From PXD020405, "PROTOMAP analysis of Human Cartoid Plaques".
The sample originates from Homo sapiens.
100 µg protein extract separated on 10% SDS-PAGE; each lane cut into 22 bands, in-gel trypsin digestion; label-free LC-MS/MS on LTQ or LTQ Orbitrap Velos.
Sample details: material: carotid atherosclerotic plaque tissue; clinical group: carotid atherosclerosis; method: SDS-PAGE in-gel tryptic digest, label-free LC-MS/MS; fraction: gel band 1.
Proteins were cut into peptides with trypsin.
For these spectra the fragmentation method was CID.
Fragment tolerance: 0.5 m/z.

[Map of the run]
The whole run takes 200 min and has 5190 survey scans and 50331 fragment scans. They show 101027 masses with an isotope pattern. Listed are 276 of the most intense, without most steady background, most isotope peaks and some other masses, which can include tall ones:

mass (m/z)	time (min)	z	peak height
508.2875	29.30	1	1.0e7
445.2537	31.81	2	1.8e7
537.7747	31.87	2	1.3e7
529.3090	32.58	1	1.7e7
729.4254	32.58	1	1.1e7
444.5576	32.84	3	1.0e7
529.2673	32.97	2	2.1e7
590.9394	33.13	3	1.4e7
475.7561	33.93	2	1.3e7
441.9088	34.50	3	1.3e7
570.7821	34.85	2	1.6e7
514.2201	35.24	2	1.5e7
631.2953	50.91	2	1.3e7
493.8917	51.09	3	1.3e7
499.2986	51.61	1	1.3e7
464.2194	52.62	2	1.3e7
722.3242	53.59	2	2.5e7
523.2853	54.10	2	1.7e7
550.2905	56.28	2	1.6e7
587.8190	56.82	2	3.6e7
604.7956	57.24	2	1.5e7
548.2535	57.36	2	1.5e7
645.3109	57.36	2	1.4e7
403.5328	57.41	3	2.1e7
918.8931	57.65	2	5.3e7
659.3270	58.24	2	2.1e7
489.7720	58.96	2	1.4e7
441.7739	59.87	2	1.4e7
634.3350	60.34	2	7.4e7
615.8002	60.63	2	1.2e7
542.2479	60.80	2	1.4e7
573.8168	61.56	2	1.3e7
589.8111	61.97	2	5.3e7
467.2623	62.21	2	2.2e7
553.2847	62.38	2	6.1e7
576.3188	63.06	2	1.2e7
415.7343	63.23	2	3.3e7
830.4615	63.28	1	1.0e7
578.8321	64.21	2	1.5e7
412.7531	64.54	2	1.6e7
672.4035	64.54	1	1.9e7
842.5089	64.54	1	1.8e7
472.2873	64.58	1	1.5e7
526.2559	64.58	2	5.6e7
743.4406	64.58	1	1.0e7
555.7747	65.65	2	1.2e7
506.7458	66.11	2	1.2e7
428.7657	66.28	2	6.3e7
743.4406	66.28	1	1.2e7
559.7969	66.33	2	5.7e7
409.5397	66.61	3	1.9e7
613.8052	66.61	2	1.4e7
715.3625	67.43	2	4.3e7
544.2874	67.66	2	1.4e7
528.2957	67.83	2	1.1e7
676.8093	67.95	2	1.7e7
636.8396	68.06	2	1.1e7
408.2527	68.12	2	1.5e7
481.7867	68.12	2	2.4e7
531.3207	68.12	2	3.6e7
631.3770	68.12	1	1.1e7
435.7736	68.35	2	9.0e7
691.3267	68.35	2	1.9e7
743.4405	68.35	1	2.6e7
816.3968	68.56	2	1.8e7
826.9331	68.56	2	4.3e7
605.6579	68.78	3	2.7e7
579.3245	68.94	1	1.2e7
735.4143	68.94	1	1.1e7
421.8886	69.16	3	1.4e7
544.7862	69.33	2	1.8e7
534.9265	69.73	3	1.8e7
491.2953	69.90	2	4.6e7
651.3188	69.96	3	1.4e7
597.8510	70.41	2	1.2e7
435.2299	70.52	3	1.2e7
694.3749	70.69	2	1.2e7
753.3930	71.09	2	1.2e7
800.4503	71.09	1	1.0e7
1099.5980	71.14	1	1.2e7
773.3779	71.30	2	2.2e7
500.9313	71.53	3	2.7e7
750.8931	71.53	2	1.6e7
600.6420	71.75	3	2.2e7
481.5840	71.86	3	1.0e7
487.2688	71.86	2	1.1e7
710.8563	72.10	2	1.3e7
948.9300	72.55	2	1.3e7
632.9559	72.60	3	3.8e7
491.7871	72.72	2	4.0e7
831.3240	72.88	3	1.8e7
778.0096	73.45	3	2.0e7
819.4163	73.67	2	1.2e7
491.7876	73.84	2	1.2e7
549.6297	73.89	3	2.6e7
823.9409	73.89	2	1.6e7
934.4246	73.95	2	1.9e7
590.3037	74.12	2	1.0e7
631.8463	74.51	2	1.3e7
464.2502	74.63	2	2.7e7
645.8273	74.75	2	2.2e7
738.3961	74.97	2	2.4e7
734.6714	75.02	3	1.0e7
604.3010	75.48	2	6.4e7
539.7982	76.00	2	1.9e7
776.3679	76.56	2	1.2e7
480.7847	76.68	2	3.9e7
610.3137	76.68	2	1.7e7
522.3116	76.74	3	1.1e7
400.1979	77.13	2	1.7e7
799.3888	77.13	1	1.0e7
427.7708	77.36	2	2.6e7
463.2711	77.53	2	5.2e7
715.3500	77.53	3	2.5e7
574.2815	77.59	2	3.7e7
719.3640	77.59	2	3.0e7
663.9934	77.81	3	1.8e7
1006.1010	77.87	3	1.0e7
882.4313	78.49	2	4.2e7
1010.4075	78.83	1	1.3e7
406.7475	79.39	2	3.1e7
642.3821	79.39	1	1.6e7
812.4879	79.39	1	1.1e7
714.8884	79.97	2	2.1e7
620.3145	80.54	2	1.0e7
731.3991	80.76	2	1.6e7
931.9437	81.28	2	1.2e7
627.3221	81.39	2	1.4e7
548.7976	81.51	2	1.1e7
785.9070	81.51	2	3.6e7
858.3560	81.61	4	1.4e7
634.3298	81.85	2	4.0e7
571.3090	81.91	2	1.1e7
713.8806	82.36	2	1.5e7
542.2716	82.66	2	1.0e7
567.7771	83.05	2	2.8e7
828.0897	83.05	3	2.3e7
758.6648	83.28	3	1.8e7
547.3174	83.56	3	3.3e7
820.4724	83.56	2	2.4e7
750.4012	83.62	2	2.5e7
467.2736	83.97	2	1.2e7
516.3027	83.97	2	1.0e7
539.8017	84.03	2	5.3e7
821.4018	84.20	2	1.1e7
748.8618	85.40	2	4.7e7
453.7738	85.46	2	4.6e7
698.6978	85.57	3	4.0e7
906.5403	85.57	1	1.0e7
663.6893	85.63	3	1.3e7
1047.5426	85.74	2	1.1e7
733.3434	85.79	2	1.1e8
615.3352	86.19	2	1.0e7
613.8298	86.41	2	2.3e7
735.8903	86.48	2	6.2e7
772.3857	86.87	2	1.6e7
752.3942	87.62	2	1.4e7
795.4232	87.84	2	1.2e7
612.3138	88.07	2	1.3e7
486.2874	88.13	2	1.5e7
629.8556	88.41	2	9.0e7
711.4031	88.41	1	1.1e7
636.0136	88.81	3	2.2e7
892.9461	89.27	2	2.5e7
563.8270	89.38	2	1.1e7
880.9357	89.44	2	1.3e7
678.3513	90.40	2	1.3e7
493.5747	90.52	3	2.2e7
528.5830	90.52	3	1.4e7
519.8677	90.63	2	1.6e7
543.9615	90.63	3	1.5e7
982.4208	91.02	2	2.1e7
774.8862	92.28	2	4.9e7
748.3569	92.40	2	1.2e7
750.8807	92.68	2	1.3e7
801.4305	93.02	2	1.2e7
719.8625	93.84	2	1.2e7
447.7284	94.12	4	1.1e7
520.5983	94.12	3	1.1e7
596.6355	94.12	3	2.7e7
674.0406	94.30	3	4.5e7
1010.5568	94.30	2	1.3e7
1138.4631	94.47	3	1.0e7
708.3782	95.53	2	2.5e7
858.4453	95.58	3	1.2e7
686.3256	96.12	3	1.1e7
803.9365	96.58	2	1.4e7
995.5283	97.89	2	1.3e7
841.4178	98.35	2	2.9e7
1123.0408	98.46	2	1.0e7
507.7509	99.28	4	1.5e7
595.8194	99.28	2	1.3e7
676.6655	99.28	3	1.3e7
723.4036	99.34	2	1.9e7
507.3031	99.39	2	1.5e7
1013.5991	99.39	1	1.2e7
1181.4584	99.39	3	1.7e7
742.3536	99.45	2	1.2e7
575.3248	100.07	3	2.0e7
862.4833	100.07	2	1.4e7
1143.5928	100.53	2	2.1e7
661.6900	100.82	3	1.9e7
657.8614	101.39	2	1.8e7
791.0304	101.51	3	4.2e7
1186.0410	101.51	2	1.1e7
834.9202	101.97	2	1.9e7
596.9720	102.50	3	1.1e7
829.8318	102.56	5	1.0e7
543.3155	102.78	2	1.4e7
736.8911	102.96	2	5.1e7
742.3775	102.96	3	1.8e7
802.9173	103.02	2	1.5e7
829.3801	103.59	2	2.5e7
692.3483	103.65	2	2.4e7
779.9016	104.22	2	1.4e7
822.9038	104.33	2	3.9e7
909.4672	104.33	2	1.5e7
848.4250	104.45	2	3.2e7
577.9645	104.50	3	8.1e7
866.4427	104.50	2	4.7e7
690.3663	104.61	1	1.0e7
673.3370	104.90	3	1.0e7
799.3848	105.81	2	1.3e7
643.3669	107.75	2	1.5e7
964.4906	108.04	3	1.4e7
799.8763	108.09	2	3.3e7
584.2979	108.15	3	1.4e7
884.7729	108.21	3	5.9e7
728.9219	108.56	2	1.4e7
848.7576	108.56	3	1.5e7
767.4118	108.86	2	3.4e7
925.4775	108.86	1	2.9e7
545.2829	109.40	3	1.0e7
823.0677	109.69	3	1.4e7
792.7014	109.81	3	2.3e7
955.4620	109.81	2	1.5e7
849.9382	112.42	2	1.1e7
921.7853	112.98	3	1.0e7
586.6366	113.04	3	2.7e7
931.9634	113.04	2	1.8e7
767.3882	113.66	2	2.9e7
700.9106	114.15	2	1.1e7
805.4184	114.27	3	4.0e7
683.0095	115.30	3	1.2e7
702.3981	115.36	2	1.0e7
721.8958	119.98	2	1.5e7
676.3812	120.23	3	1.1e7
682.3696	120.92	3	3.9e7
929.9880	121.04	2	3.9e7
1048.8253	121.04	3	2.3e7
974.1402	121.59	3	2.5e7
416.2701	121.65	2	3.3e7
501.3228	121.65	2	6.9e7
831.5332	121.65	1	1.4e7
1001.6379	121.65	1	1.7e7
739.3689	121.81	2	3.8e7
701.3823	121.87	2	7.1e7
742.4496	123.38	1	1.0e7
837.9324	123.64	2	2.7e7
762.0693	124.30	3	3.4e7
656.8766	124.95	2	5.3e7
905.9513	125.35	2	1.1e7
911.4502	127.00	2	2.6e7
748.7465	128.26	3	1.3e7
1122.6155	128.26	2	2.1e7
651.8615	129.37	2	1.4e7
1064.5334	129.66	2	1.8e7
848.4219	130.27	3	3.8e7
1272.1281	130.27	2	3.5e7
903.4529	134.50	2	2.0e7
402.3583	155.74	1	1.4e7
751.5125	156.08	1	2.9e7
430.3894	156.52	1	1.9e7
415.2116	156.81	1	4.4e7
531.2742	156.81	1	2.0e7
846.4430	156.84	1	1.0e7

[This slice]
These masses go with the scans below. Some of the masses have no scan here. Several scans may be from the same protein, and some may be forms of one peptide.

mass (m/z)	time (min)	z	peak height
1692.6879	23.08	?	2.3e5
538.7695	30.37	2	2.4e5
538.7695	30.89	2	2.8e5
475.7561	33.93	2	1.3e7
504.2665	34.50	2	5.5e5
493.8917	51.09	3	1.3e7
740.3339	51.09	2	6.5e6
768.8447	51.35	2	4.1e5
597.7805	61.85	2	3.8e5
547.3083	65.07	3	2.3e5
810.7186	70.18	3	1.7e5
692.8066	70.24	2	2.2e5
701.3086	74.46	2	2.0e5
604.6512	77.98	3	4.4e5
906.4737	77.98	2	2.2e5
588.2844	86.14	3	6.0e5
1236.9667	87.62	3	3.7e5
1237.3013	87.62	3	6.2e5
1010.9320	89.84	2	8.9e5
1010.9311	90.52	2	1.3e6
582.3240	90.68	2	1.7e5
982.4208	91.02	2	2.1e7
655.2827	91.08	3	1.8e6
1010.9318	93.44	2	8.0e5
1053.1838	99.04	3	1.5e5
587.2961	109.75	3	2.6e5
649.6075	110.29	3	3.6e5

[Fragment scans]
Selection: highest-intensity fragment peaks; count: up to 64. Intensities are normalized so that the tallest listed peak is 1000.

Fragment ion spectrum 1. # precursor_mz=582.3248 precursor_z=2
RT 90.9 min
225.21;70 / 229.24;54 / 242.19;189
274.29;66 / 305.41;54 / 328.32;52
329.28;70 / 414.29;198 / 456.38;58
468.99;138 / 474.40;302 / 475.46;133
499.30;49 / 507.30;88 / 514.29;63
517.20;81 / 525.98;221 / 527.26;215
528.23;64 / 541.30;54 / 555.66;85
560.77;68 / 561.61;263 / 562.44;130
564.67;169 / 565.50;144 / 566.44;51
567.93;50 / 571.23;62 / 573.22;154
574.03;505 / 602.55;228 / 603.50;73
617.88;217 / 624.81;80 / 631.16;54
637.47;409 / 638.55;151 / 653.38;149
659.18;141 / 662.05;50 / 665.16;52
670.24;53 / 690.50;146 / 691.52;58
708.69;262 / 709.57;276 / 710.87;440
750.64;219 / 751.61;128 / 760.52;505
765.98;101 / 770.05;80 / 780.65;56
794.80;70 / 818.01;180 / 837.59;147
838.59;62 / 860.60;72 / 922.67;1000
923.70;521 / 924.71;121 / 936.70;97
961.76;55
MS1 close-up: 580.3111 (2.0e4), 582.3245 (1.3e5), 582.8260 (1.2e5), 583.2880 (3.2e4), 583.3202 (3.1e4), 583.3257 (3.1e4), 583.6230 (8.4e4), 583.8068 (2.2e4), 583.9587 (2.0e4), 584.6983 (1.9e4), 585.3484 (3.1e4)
Explained peaks:
y2 274.29
y4 474.40
y5 637.47
y6 750.64
y7 922.67
y8^2 525.98
b2 242.19
b3 414.29
b4 527.26
b5 690.50
y4-H2O 456.38
b2-NH3 225.21
b6-NH3 760.52
precursor-H2O^2 573.22
y4 13C 475.46
b4 13C 528.23
y5 13C 638.55
b5 13C 691.52
y6 13C 751.61
y7 13C 923.70
Suggested sequence: LQD(cam)LYSIVR
Assignment confidence: 0.90

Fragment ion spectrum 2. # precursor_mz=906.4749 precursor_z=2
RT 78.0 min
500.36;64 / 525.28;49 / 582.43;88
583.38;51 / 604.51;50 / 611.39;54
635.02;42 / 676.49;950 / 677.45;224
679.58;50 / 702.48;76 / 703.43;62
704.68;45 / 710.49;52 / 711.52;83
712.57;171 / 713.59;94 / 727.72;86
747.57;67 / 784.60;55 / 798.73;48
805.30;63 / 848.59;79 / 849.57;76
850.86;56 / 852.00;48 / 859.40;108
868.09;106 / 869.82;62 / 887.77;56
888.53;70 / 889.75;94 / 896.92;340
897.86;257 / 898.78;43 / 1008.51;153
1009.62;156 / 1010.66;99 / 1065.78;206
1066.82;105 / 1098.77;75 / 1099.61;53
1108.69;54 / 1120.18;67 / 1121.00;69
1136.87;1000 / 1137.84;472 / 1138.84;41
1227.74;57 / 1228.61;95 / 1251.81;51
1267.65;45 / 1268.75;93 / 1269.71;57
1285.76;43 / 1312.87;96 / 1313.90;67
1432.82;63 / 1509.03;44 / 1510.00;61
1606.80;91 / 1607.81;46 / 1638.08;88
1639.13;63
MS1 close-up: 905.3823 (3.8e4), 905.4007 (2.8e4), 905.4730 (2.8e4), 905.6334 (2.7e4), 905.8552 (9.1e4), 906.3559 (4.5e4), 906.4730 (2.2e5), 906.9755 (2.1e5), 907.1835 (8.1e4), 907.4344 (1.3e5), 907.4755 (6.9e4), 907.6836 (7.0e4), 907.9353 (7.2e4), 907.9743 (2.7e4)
Explained peaks:
y4 500.36
y7 798.73
y10 1065.78
y11 1136.87
y12 1251.81
b5 676.49
b6 747.57
b12 1312.87
b15 1638.08
y5-NH3 611.39
b5 13C 677.45
y10 13C 1066.82
y11 13C 1137.84
b12 13C 1313.90
b15 13C 1639.13
Suggested sequence: FREQDAPVAGLQPVER
Assignment confidence: 0.99

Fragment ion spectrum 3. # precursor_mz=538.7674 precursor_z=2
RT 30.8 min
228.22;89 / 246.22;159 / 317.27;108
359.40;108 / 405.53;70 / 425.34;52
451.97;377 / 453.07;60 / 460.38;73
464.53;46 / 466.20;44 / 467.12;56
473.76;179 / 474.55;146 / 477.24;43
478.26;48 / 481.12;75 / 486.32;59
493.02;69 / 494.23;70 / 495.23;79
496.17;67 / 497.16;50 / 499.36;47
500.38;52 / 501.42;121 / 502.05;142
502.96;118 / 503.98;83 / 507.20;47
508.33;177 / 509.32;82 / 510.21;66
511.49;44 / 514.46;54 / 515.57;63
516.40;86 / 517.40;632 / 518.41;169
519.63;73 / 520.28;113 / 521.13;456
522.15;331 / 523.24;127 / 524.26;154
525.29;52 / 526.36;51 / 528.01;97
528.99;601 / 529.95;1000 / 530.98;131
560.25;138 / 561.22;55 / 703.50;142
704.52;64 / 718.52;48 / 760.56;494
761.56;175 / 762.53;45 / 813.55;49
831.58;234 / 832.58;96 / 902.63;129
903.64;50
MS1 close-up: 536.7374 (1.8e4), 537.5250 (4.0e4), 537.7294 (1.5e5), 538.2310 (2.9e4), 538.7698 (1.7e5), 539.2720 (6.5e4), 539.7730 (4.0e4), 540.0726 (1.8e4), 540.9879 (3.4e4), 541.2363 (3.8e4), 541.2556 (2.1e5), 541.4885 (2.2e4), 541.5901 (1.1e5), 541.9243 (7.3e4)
Explained peaks:
y3 359.40
y4 460.38
y5 517.40
y6 703.50
y7 760.56
y8 831.58
y9 902.63
y9^2 451.97
b4 317.27
b6 560.25
b8 718.52
y5-H2O 499.36
y5-NH3 500.38
b3-H2O or y2-H2O 228.22
b3 or y2 246.22
precursor-H2O^2 529.95
y5 13C 518.41
b6 13C 561.22
y6 13C 704.52
y7 13C 761.56
y8 13C 832.58
y9 13C 903.64
Suggested sequence: SSAAGE(cam)GTLAR
Assignment confidence: 0.75
Could also be: anything else, 0.25

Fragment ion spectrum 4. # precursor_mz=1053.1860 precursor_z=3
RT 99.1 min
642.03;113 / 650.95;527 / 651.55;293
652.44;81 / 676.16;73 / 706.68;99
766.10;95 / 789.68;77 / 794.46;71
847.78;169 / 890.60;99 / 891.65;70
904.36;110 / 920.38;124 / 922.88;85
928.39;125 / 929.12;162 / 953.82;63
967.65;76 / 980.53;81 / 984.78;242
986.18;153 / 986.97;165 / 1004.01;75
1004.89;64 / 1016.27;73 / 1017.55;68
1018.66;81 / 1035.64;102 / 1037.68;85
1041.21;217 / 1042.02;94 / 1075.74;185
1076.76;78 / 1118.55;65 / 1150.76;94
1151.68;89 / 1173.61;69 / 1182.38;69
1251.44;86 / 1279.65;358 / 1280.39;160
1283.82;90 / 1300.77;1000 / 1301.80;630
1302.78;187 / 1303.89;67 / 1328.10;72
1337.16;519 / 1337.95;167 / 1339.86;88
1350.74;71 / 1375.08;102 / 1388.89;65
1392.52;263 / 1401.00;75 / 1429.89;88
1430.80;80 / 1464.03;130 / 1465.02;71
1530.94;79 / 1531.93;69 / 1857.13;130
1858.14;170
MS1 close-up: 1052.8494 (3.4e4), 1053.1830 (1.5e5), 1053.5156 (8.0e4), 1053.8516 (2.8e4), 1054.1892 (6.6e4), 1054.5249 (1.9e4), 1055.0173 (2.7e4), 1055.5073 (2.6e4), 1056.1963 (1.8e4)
Explained peaks:
y7 789.68
y8 890.60
y13^2 651.55
y21^2 1118.55
y23^2 1251.44
y24^2 1279.65
y25^2 1337.16
y27^3 967.65
y28^3 986.97
b8 794.46
b10 1037.68
b11 1150.76
b13 1350.74
b13^2 676.16
b14 1464.03
b17 1857.13
b17^2 929.12
b26^2 1339.86
y13-H2O 1283.82
y26-H2O^2 1392.52
b17-H2O^2 920.38
y8 13C 891.65
b14 13C 1465.02
b17 13C 1858.14
Suggested sequence: LSGVQDGHQDISLLYTEPGAGQ(deam)THTAASFR
Assignment confidence: 0.20
Could also be: LSGVQDGHQDISLLYTEPGAGQTHTAASFR picked at isotope +1, 0.10; anything else, 0.70

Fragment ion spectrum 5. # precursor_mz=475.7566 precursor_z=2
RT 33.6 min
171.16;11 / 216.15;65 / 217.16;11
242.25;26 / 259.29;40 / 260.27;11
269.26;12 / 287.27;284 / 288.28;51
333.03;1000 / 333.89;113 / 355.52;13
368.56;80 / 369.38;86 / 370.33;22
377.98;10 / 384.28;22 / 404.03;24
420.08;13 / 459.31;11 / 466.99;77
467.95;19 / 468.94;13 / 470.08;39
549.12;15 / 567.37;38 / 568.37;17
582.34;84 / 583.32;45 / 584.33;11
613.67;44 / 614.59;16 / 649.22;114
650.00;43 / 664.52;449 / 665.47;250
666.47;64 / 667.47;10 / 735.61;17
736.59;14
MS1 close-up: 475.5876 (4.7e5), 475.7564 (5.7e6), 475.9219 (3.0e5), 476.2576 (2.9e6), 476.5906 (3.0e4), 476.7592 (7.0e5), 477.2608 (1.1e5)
Explained peaks:
y3 369.38
y5 567.37
y6 664.52
y6^2 333.03
y7^2 368.56
y8^2 404.03
b3 216.15
b4 287.27
b5 384.28
b7 582.34
a4 259.29
precursor-H2O^2 466.99
y3 13C 370.33
y5 13C 568.37
y6 13C 665.47
Suggested sequence: SGAAPPTPPR
Assignment confidence: 0.99

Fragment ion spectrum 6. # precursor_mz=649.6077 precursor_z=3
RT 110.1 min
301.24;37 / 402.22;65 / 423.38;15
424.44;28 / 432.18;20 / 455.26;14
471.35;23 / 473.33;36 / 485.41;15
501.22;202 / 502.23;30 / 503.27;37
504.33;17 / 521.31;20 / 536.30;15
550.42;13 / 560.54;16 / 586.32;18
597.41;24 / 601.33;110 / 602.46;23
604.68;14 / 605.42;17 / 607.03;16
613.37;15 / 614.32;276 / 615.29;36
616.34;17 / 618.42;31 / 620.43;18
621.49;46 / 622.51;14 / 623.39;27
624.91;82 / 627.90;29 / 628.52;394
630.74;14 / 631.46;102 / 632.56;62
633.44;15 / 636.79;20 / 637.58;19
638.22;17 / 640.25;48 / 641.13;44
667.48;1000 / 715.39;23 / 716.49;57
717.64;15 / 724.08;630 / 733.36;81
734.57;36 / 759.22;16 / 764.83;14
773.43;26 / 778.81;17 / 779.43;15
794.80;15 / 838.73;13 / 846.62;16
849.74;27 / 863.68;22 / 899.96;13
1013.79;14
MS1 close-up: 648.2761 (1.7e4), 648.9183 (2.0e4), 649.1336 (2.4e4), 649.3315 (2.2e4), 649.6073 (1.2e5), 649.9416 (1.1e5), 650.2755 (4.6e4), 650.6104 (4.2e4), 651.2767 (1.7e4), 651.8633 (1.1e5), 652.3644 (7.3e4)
Explained peaks:
y5 601.33
y5^2 301.24
y6 716.49
y11^2 667.48
y12^2 724.08
y13^2 773.43
b3 402.22
b4 501.22
b5 614.32
b4 13C 502.23
y5 13C 602.46
b5 13C 615.29
y6 13C 717.64
Suggested sequence: C(pyrocam)EEVIPDEEFDPQNSR
Assignment confidence: 0.70
Could also be: anything else, 0.30

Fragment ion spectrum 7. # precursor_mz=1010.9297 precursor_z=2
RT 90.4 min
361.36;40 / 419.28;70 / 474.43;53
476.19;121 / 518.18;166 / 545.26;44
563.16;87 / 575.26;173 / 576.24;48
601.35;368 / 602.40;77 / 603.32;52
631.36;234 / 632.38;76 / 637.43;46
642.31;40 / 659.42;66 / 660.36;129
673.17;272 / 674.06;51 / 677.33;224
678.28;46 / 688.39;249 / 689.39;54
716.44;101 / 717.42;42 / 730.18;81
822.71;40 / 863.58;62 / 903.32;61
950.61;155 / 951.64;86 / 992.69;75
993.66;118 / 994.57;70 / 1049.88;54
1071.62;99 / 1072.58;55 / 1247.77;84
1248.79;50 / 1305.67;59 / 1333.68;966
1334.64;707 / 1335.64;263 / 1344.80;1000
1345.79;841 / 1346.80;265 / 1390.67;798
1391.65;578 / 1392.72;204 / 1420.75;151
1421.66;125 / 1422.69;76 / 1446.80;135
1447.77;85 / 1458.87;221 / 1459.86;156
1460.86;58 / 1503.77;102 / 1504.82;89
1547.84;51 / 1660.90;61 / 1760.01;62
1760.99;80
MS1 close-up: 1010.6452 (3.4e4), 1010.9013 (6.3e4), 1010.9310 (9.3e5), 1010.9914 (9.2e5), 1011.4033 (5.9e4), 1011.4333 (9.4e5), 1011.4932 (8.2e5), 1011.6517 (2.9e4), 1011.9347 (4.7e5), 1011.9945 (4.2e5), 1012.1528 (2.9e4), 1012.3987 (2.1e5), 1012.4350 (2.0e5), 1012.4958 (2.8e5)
Explained peaks:
y5 601.35
y6 716.44
y7 863.58
y11 1333.68
y12 1446.80
b3 476.19
b4 575.26
b5 688.39
b10 1305.67
b11 1420.75
a5 660.36
b4 13C 576.24
y5 13C 602.40
b5 13C 689.39
y6 13C 717.42
y11 13C 1334.64
b11 13C 1421.66
y12 13C 1447.77
Suggested sequence: (cam)-C(cam)EEVIPDEEFDPQNSR
Assignment confidence: 0.25
Could also be: C(cam)EE(cam)VIPDEEFDPQNSR, 0.15; C(cam)E(cam)EVIPDEEFDPQNSR, 0.15; C(cam)EEVIPD(cam)EEFDPQNSR, 0.05; anything else, 0.40

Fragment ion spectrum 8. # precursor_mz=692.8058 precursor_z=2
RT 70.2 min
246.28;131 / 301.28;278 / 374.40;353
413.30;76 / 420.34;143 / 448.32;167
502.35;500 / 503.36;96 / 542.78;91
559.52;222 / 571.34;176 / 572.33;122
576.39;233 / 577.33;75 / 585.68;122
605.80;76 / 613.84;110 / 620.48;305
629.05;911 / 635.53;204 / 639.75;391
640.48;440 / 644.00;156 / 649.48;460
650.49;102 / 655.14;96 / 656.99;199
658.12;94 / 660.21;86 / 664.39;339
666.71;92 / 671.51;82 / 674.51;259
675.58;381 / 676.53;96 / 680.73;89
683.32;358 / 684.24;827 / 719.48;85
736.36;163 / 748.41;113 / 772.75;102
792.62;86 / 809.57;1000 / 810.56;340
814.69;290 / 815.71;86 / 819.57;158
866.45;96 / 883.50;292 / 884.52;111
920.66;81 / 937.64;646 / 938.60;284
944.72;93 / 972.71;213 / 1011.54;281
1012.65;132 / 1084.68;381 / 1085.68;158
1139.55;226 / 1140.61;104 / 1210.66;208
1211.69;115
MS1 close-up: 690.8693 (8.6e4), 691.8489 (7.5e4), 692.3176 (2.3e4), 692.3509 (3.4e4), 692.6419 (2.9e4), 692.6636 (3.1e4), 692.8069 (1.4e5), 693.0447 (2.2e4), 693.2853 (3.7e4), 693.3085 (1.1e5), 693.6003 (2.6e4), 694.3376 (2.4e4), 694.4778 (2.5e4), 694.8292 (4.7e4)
Explained peaks:
y2 246.28
y3 374.40
y4 502.35
y5 649.48
y6 809.57
y7 937.64
y8 1084.68
y9^2 629.05
y10^2 664.39
b3 301.28
b4 448.32
b5 576.39
b6 736.36
b7 883.50
b8 1011.54
b9 1139.55
b10 1210.66
b6-NH3 719.48
b7-NH3 866.45
a4 420.34
precursor-H2O^2 684.24
y4 13C 503.36
b5 13C 577.33
y5 13C 650.49
y6 13C 810.56
b7 13C 884.52
y7 13C 938.60
b8 13C 1012.65
y8 13C 1085.68
b9 13C 1140.61
b10 13C 1211.69
Suggested sequence: GAD(cam)FQC(cam)FQQAR
Assignment confidence: 0.85
Could also be: (cam)-GADFQC(cam)FQQAR, 0.05

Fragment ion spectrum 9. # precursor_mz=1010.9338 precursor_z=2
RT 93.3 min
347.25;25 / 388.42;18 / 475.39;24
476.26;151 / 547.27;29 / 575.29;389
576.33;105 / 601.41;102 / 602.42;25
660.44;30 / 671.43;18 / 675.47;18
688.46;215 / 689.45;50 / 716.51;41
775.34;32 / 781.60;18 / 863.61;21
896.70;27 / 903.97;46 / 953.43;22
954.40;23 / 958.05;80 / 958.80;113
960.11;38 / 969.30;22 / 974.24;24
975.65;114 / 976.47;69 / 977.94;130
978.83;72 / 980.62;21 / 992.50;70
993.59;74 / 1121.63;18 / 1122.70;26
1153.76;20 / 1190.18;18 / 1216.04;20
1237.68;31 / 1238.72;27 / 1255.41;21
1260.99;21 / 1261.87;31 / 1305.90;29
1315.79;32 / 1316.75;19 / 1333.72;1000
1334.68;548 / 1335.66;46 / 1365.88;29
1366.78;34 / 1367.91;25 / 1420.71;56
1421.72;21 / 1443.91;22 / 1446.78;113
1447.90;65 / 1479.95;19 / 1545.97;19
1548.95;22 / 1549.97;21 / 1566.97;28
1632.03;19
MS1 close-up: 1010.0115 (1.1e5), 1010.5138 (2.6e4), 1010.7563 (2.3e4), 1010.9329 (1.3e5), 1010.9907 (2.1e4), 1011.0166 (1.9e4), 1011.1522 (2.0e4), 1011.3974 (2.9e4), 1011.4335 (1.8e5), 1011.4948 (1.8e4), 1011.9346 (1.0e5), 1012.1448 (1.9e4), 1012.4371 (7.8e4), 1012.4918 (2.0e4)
Explained peaks:
y5 601.41
y6 716.51
y7 863.61
y8 992.50
y9 1121.63
y11 1333.72
y12 1446.78
b2 347.25
b3 476.26
b4 575.29
b5 688.46
b11 1420.71
y8-NH3 975.65
y11-H2O 1315.79
a4 547.27
a5 660.44
b4 13C 576.33
y5 13C 602.42
b5 13C 689.45
y8-NH3 13C 976.47
y11 13C 1334.68
b11 13C 1421.72
y12 13C 1447.90
Suggested sequence: (cam)-C(cam)EEVIPDEEFDPQNSR
Assignment confidence: 0.65
Could also be: C(cam)E(cam)EVIPDEEFDPQNSR, 0.05; anything else, 0.30

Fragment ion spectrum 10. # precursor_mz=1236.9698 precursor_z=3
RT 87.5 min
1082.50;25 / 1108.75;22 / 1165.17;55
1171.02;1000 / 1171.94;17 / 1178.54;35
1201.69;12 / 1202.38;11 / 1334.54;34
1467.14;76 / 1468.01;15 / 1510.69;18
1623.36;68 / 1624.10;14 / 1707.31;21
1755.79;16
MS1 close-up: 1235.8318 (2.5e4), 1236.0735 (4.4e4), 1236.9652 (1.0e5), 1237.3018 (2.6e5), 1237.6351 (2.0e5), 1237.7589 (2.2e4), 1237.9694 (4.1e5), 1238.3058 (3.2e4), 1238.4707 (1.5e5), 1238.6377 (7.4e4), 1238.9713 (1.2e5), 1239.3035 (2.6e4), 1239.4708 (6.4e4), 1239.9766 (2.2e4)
Explained peaks:
y10 1108.75
y23^2 1178.54
y26^2 1334.54
y29^2 1467.14
y32^3 1082.50
y34^2 1707.31
y35^3 1171.02
Suggested sequence: AQPPAPQSPPAPQSPPAGTLSGLSQTHPSQQHVGLSR
Assignment confidence: 0.60
Could also be: anything else, 0.40

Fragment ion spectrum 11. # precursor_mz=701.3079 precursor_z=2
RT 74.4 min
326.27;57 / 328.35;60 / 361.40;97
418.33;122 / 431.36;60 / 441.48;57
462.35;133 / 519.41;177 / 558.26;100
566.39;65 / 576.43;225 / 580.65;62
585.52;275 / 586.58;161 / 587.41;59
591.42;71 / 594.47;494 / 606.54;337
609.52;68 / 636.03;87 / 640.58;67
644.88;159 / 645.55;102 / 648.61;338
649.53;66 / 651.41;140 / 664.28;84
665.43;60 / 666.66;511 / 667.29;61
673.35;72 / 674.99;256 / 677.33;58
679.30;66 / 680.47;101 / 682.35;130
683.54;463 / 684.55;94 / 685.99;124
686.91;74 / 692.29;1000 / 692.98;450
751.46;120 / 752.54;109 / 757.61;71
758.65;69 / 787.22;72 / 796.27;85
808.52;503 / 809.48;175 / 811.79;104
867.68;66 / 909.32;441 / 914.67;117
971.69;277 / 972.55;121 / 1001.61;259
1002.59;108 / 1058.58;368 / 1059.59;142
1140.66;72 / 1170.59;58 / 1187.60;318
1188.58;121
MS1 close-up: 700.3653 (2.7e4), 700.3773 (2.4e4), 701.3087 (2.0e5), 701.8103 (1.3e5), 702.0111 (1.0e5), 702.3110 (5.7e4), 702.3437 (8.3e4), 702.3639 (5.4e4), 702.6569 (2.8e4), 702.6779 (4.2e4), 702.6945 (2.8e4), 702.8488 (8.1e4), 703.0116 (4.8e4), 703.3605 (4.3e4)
Explained peaks: none made
Suggested sequence: no peptide assigned

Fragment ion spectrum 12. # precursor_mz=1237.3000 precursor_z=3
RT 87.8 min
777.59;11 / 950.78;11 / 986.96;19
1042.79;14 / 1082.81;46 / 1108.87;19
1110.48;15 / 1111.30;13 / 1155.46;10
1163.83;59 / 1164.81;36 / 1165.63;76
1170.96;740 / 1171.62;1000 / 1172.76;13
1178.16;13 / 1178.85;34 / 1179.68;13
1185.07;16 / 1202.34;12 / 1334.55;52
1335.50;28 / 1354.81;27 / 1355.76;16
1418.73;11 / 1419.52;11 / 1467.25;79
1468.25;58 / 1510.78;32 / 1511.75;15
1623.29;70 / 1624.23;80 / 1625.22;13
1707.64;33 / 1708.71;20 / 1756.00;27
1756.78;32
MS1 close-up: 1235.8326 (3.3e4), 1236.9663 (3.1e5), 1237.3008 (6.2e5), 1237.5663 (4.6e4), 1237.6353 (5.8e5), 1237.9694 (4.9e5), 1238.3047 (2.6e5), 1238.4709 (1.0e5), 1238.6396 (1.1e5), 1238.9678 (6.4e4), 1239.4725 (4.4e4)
Explained peaks:
y26^2 1334.55
y29^2 1467.25
y30^2 1510.78
y32^2 1623.29
y32^3 1082.81
y34^2 1707.64
y35^2 1756.00
y35^3 1170.96
Suggested sequence: AQPPAPQSPPAPQ(deam)SPPAGTLSGLSQTHPSQQHVGLSR
Assignment confidence: 0.45
Could also be: AQPPAPQSPPAPQSPPAGTLSGLSQ(deam)THPSQQHVGLSR, 0.15; AQPPAPQSPPAPQSPPAGTLSGLSQTHPSQQ(deam)HVGLSR, 0.05; AQPPAPQSPPAPQSPPAGTLSGLSQTHPSQ(deam)QHVGLSR, 0.05; anything else, 0.30

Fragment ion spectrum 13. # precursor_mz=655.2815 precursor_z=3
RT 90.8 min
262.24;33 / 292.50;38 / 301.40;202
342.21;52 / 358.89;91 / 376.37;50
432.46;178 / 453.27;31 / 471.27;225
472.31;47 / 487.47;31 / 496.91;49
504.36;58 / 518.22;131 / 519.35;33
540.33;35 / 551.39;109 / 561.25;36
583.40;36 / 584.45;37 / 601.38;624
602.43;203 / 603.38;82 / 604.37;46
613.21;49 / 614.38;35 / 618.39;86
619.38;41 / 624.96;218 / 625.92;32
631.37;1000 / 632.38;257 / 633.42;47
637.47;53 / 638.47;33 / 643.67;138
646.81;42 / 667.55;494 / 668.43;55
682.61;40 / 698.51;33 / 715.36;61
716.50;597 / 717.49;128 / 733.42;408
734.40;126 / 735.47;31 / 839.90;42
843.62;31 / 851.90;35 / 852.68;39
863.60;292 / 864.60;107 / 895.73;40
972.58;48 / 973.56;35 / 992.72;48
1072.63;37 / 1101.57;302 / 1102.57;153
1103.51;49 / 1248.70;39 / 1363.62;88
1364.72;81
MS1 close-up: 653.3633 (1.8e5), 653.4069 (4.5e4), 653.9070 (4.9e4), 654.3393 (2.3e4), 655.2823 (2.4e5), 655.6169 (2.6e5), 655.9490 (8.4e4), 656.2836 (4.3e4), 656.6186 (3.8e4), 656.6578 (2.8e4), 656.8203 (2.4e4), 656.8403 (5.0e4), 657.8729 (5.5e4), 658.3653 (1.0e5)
Explained peaks:
y3 376.37
y4 504.36
y5 601.38
y5^2 301.40
y6 716.50
y6^2 358.89
y7 863.60
y7^2 432.46
y8^2 496.91
y9^2 561.25
y11^2 667.55
b4 518.22
b5 631.37
b8 972.58
b9 1101.57
b9^2 551.39
b10 1248.70
b10^2 624.96
b11 1363.62
b14^2 851.90
y5-H2O 583.40
y5-NH3 584.45
b4 13C 519.35
y5 13C 602.43
b5 13C 632.38
y6 13C 717.49
y7 13C 864.60
b8 13C 973.56
b9 13C 1102.57
b11 13C 1364.72
Suggested sequence: C(cam)EEVIPDEEFDPQNSR
Assignment confidence: 0.99

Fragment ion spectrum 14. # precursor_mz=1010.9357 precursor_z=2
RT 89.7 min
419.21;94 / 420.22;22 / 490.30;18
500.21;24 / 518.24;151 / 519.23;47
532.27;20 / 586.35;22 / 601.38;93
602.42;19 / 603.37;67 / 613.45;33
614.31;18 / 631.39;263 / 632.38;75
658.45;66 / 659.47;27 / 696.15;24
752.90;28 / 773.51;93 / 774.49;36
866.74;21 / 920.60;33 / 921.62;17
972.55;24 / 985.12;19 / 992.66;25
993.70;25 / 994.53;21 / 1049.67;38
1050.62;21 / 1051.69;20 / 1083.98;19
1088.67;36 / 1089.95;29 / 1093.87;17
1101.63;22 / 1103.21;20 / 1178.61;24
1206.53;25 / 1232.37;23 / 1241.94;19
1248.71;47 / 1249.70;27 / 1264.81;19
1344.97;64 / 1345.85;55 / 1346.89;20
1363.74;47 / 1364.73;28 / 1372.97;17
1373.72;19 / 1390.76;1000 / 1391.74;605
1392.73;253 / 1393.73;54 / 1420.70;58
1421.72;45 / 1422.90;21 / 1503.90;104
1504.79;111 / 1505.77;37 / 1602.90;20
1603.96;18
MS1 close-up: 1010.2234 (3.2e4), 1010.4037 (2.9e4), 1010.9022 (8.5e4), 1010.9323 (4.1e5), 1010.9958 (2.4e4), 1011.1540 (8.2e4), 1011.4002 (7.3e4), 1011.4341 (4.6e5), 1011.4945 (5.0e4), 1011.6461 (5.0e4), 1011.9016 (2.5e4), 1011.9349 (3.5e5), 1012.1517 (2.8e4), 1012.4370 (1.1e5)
Compared with scan 13, the neutral mass is about 57.03 Da heavier. The peaks in common include that scan's b4, b5, b8, b9, b10 and y5. Shifted by that mass, divided by the ion's charge: that scan's b11 to 1420.70, y6 to 773.51, y7 to 920.60, y11^2 to 696.15.
Explained peaks:
y5 601.38
y6 773.51
y7 920.60
y8 1049.67
y9 1178.61
y11 1390.76
y11^2 696.15
y12 1503.90
y14^2 866.74
b3 419.21
b4 518.24
b5 631.39
b8 972.55
b9 1101.63
b10 1248.71
b11 1420.70
b4-H2O 500.21
b5-H2O 613.45
a5 603.37
b3 13C 420.22
b4 13C 519.23
y5 13C 602.42
b5 13C 632.38
y6 13C 774.49
y7 13C 921.62
y8 13C 1050.62
b10 13C 1249.70
y11 13C 1391.74
b11 13C 1421.72
y12 13C 1504.79
Suggested sequence: C(cam)EEVIPDEEFD(cam)PQNSR
Assignment confidence: 0.50
Could also be: anything else, 0.50

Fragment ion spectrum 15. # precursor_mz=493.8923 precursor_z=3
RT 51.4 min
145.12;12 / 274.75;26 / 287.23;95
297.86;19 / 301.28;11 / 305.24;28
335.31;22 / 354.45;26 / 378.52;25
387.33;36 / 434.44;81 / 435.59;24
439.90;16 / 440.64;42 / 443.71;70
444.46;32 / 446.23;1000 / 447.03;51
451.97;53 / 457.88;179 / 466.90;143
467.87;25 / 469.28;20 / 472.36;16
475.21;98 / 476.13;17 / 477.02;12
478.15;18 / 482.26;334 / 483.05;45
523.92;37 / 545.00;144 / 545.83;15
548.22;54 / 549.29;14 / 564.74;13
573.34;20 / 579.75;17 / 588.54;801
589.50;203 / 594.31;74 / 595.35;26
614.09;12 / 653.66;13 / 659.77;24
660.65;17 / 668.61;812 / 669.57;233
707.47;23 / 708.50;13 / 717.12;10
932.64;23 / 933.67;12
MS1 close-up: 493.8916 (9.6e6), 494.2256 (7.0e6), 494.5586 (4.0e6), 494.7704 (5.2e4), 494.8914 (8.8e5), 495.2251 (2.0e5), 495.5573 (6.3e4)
Explained peaks:
y2 335.31
y3 434.44
y4 594.31
y5 707.47
y5^2 354.45
y7 932.64
y7^2 466.90
y8^2 545.00
y9^2 588.54
y10^2 668.61
y10^3 446.23
y11^3 475.21
b3 305.24
b5 548.22
b5^2 274.75
b7^2 387.33
b8^2 443.71
b9^2 523.92
b10^2 573.34
y7-H2O^2 457.88
b3-H2O 287.23
y3 13C 435.59
b5 13C 549.29
y4 13C 595.35
y5 13C 708.50
y7 13C 933.67
Suggested sequence: GSC(cam)SRPQLC(cam)VC(cam)R
Assignment confidence: 0.99

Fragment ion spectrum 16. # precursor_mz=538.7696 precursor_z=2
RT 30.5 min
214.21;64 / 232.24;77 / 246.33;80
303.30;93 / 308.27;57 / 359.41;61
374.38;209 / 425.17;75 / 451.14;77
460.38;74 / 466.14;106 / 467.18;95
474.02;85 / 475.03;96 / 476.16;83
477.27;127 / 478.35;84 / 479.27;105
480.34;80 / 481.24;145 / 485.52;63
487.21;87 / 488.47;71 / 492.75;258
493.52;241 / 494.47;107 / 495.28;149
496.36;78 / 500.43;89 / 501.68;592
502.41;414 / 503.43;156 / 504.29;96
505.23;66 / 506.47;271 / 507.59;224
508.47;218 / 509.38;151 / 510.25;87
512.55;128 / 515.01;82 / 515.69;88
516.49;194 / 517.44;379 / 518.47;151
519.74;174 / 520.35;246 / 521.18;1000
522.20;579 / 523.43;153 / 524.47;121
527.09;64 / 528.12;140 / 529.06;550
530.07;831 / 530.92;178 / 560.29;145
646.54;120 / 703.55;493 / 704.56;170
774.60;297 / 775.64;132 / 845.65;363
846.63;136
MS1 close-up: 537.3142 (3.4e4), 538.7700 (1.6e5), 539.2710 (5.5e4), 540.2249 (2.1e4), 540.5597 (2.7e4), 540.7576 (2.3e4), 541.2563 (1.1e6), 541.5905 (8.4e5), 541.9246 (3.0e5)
Explained peaks:
y2 246.33
y3 359.41
y4 460.38
y5 517.44
y6 646.54
y7 703.55
y8 774.60
y9 845.65
b2 232.24
b3 303.30
b4 374.38
b6 560.29
y5-NH3 500.43
b2-H2O 214.21
precursor-H2O^2 530.07
y5 13C 518.47
y7 13C 704.56
y8 13C 775.64
y9 13C 846.63
Suggested sequence: (cam)-SSAAGEGTLAR
Assignment confidence: 0.55
Could also be: anything else, 0.45

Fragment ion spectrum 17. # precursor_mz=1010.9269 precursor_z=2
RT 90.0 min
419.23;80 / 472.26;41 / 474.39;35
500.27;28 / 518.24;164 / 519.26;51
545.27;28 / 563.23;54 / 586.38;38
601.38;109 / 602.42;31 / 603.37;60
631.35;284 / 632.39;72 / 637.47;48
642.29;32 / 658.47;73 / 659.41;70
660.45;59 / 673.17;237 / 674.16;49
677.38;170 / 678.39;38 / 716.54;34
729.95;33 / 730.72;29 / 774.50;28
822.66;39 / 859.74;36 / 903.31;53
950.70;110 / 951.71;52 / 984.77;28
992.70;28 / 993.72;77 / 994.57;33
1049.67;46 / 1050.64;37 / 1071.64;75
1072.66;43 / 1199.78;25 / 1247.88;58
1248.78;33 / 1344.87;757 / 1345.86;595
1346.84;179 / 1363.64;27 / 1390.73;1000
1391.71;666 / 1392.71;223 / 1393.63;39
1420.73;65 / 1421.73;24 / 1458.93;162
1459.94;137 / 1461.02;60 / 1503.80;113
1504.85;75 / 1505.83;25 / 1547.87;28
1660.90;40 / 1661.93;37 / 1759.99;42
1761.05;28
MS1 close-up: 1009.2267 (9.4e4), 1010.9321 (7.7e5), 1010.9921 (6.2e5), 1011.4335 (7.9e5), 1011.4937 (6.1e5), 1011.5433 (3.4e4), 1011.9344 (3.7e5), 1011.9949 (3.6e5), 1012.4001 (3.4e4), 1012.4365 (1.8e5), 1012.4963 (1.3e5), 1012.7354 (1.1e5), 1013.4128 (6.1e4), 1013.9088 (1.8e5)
Explained peaks: none made
Suggested sequence: unidentified

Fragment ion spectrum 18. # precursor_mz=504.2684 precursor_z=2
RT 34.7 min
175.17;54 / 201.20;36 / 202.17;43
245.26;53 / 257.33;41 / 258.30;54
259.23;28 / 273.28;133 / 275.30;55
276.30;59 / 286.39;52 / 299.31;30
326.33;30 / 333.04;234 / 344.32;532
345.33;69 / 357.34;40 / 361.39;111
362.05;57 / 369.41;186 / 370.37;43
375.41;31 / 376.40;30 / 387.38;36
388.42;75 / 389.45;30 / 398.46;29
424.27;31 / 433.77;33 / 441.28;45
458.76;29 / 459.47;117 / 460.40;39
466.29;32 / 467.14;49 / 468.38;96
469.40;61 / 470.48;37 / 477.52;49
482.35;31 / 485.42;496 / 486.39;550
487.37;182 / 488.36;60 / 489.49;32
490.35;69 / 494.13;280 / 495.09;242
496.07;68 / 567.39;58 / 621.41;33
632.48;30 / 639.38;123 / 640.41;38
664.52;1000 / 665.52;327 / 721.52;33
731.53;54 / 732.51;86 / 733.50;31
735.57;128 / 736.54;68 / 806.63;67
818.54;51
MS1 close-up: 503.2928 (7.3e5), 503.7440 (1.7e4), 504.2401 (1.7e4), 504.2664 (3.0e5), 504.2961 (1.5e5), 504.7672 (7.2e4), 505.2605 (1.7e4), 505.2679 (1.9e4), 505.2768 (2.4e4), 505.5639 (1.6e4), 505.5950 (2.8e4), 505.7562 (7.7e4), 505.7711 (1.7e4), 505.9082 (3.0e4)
Relative to scan 5, this peptide measures about 57.02 Da heavier. Recurring here: that scan's y3, y5, y6 and y6^2. Shifted by that mass: that scan's b3 to 273.28, b4 to 344.32, b5 to 441.28, b7 to 639.38.
Explained peaks:
y1 175.17
y3 369.41
y5 567.39
y6 664.52
y6^2 333.04
y7 735.57
y8 806.63
b2 202.17
b3 273.28
b4 344.32
b5 441.28
b7 639.38
b8 736.54
b4-H2O 326.33
b7-H2O 621.41
a3 245.26
y3 13C 370.37
b7 13C 640.41
y6 13C 665.52
Suggested sequence: (cam)-SGAAPPTPPR
Assignment confidence: 0.70
Could also be: anything else, 0.30

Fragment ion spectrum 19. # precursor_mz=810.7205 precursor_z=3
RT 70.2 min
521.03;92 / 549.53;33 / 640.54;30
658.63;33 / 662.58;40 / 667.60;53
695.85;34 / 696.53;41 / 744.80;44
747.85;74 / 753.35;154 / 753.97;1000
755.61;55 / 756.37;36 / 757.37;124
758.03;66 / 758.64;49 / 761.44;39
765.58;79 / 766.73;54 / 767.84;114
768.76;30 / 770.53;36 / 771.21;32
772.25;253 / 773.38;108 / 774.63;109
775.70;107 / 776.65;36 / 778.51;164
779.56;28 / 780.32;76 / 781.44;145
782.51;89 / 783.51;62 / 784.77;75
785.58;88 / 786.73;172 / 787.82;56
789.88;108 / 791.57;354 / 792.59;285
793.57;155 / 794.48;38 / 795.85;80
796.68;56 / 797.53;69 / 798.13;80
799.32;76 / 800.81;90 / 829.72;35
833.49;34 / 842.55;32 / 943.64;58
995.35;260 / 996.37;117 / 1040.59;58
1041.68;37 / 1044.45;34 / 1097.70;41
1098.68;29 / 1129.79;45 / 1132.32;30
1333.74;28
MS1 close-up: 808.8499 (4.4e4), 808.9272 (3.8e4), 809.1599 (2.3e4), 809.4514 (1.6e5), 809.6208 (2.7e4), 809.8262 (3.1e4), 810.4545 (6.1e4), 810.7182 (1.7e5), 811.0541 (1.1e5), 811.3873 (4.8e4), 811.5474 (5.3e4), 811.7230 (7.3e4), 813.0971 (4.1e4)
Explained peaks:
y9 943.64
y10 1040.59
y10^2 521.03
y11 1097.70
y16^2 795.85
y20^2 995.35
y23^2 1129.79
b14 1333.74
b15^2 695.85
b17^2 800.81
y24^3 or b17-H2O^2 791.57
y10 13C 1041.68
y11 13C 1098.68
Suggested sequence: GDP(ox)GVGERGPP(ox)GPQGPP(ox)GPP(ox)GPSFR
Assignment confidence: 0.30
Could also be: anything else, 0.70

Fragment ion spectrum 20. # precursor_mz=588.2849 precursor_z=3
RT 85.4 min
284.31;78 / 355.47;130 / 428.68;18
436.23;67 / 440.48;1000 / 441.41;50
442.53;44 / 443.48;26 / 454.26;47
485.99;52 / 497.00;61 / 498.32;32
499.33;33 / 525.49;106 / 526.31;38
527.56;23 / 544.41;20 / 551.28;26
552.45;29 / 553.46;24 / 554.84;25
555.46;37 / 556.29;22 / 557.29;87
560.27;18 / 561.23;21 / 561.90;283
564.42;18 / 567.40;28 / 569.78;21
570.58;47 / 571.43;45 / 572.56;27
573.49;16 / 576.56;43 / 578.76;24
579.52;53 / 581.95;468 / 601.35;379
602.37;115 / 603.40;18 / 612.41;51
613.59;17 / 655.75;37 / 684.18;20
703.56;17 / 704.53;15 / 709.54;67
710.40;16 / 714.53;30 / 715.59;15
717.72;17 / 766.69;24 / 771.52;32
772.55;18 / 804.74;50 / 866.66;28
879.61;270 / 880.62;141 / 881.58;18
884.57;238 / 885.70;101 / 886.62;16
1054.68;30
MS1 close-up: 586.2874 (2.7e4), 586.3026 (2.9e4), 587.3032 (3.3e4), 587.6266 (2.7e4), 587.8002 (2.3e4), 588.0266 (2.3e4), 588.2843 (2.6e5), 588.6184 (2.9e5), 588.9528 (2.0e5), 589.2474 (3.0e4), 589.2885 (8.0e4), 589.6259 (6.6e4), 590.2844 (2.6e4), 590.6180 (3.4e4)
Explained peaks:
y6 612.41
y7 709.54
y7^2 355.47
y9 879.61
y9^2 440.48
y10^2 497.00
y11^2 525.49
y12^2 581.95
b3 284.31
b5 454.26
b6 601.35
b7 714.53
b8 771.52
b9 884.57
b11 1054.68
b12^2 576.56
b6 13C 602.37
y6 13C 613.59
y7 13C 710.40
b7 13C 715.59
b8 13C 772.55
y9 13C 880.62
b9 13C 885.70
Suggested sequence: EGPP(ox)GFP(ox)GLP(ox)GPP(ox)GPP(ox)GR
Assignment confidence: 0.55
Could also be: EGPP(ox)GFP(ox)GLP(ox)GPP(ox)GP(ox)PGR, 0.10; anything else, 0.35

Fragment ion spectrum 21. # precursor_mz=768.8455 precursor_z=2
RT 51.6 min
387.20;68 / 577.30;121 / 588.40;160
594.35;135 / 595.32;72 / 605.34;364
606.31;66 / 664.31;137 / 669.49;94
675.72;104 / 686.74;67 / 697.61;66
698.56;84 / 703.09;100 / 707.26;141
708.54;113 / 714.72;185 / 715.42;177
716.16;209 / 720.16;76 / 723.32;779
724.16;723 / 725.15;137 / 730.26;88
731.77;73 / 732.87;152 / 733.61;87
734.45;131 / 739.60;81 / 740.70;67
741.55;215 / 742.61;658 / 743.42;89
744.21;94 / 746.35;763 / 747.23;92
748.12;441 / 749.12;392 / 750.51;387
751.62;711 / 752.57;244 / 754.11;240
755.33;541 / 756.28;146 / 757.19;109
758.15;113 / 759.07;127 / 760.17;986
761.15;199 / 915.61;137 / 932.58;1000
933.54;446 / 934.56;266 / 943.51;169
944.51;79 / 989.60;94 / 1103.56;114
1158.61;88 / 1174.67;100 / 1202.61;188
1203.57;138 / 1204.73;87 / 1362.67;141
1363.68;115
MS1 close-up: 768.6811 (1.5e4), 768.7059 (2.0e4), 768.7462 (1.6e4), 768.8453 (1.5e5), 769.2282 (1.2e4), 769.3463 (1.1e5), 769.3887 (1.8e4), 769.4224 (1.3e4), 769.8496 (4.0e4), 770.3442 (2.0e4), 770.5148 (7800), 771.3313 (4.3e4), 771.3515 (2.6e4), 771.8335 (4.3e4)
Relative to scan 15, the neutral mass is about 57.02 Da heavier. Recurring here: scan 15's y4, y5 and y7. Moved by the same mass: scan 15's b5 to 605.34.
Explained peaks:
y4 594.35
y5 707.26
y7 932.58
b5 605.34
b8 943.51
b9 1103.56
b10 1202.61
b11 1362.67
y9-NH3 1158.61
a5 or y4-NH3 577.30
b5-NH3 or y9^2 588.40
precursor-H2O^2 760.17
b5 13C 606.31
y7 13C 933.54
b8 13C 944.51
b10 13C 1203.57
b11 13C 1363.68
Suggested sequence: (cam)-GSC(cam)SRPQLC(cam)VC(cam)R
Assignment confidence: 0.60
Could also be: anything else, 0.40

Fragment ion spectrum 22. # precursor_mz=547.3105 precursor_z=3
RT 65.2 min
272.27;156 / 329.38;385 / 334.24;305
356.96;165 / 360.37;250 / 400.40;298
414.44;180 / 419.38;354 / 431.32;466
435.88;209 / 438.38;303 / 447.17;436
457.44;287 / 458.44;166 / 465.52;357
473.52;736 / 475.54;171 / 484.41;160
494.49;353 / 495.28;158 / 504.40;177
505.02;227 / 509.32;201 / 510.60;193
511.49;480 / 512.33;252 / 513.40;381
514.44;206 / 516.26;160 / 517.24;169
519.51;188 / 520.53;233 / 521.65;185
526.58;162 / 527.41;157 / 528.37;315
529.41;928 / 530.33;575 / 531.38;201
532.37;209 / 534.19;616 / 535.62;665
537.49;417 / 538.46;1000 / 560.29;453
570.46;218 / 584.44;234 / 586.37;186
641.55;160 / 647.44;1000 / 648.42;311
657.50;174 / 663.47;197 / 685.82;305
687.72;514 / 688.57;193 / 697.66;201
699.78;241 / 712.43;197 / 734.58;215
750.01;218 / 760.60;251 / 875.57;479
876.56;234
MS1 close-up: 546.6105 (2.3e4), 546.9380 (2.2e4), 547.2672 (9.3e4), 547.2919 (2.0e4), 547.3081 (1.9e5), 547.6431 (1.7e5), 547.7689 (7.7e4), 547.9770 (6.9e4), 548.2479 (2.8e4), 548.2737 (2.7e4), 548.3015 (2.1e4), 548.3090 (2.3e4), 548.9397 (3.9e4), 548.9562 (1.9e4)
Explained peaks:
y2 272.27
y3 400.40
y4 513.40
y5 584.44
y7 712.43
y7^2 356.96
y9^3 334.24
y12^2 699.78
b5 641.55
b6^2 414.44
b8-H2O^2 or a4 484.41
Suggested sequence: ELLREE(cam)TGAALKPR
Assignment confidence: 0.20
Could also be: ELLRE(cam)ETGAALKPR, 0.10; anything else, 0.70

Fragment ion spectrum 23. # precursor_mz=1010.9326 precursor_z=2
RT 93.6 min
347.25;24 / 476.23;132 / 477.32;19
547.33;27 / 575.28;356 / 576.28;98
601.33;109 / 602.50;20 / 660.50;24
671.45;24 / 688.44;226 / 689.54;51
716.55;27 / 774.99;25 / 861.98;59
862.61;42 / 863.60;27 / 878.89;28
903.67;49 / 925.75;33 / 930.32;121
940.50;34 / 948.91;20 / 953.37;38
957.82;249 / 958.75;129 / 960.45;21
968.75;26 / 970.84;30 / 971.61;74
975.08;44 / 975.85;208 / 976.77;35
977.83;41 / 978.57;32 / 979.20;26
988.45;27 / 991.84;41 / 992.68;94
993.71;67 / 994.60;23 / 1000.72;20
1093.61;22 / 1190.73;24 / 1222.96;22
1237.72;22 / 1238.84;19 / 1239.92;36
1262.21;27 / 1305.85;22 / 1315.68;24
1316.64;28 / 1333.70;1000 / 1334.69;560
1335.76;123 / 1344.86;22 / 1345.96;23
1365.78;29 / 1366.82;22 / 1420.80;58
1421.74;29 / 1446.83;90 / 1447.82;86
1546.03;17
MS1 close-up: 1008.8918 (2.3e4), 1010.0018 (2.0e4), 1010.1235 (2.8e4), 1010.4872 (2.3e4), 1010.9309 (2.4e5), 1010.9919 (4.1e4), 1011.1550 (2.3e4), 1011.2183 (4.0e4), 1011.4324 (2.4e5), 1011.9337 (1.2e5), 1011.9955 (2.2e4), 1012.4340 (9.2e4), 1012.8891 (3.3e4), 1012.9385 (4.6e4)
Against scan 13, this peptide measures about 57.03 Da heavier. The peaks in common include that scan's y5 and y6. Shifted by that mass: scan 13's b4 to 575.28, b5 to 688.44, b11 to 1420.80.
Explained peaks:
y5 601.33
y6 716.55
y8 992.68
y11 1333.70
y12 1446.83
b2 347.25
b3 476.23
b4 575.28
b5 688.44
b11 1420.80
y11-H2O 1315.68
y11-NH3 1316.64
a4 547.33
a5 660.50
b3 13C 477.32
b4 13C 576.28
y5 13C 602.50
b5 13C 689.54
y8 13C 993.71
y11 13C 1334.69
b11 13C 1421.74
y12 13C 1447.82
Suggested sequence: (cam)-C(cam)EEVIPDEEFDPQNSR
Assignment confidence: 0.80
Could also be: C(cam)E(cam)EVIPDEEFDPQNSR, 0.05; anything else, 0.15

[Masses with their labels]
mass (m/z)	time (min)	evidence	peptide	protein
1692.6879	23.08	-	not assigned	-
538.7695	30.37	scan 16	(cam)-SSAAGEGTLAR (uncertain)	LTBP2, if the peptide is right
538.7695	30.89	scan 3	SSAAGE(cam)GTLAR (uncertain)	LTBP2, if the peptide is right
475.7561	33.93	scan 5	SGAAPPTPPR	LTBP2
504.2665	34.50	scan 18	(cam)-SGAAPPTPPR (uncertain)	LTBP2, if the peptide is right
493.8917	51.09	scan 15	GSC(cam)SRPQLC(cam)VC(cam)R	LTBP2
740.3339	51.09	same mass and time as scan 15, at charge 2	GSC(cam)SRPQLC(cam)VC(cam)R	LTBP2
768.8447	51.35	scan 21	(cam)-GSC(cam)SRPQLC(cam)VC(cam)R (uncertain)	LTBP2, if the peptide is right
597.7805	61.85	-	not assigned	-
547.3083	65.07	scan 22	ELLREE(cam)TGAALKPR (only a guess)	COL18A1, if the peptide is right
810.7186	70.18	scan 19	GDP(ox)GVGERGPP(ox)GPQGPP(ox)GPP(ox)GPSFR (only a guess)	COL18A1, if the peptide is right
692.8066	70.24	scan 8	GAD(cam)FQC(cam)FQQAR (site uncertain)	COL18A1
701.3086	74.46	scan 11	not assigned	-
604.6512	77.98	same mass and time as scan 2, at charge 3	FREQDAPVAGLQPVER	LTBP2
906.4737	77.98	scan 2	FREQDAPVAGLQPVER	LTBP2
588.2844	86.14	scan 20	EGPP(ox)GFP(ox)GLP(ox)GPP(ox)GPP(ox)GR (uncertain)	COL18A1, if the peptide is right
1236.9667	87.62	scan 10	AQPPAPQSPPAPQSPPAGTLSGLSQTHPSQQHVGLSR (uncertain)	LTBP2, if the peptide is right
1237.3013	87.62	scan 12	AQPPAPQSPPAPQ(deam)SPPAGTLSGLSQTHPSQQHVGLSR (only a guess)	LTBP2, if the peptide is right
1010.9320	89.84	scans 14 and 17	C(cam)EEVIPDEEFD(cam)PQNSR (uncertain)	LTBP2, if the peptide is right
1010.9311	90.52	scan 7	(cam)-C(cam)EEVIPDEEFDPQNSR (only a guess)	LTBP2, if the peptide is right
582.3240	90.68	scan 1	LQD(cam)LYSIVR	COL18A1
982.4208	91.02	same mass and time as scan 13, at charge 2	C(cam)EEVIPDEEFDPQNSR	LTBP2
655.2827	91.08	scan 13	C(cam)EEVIPDEEFDPQNSR	LTBP2
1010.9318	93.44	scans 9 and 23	(cam)-C(cam)EEVIPDEEFDPQNSR (site uncertain)	LTBP2
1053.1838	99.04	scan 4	LSGVQDGHQDISLLYTEPGAGQ(deam)THTAASFR (only a guess)	COL18A1, if the peptide is right
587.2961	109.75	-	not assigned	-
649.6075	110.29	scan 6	C(pyrocam)EEVIPDEEFDPQNSR (uncertain)	LTBP2, if the peptide is right

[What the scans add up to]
- Scans 1 and 8: 2 peptides of Collagen alpha-1(XVIII) chain (COL18A1, P39060). These scans cover residues 1599-1609 and 1625-1633 of its 1754 residues. Scans 4, 19, 20 and 22 may belong here too.
- Scans 2, 5, 13, 15 and 23: 4 peptides of Latent-transforming growth factor beta-binding protein 2 (LTBP2, Q14767). These scans cover residues 72-87, 151-160, 199-210 and 218-233 of its 1821 residues. Scans 3, 6, 7, 9, 10, 12, 14, 16, 18 and 21 may belong here too.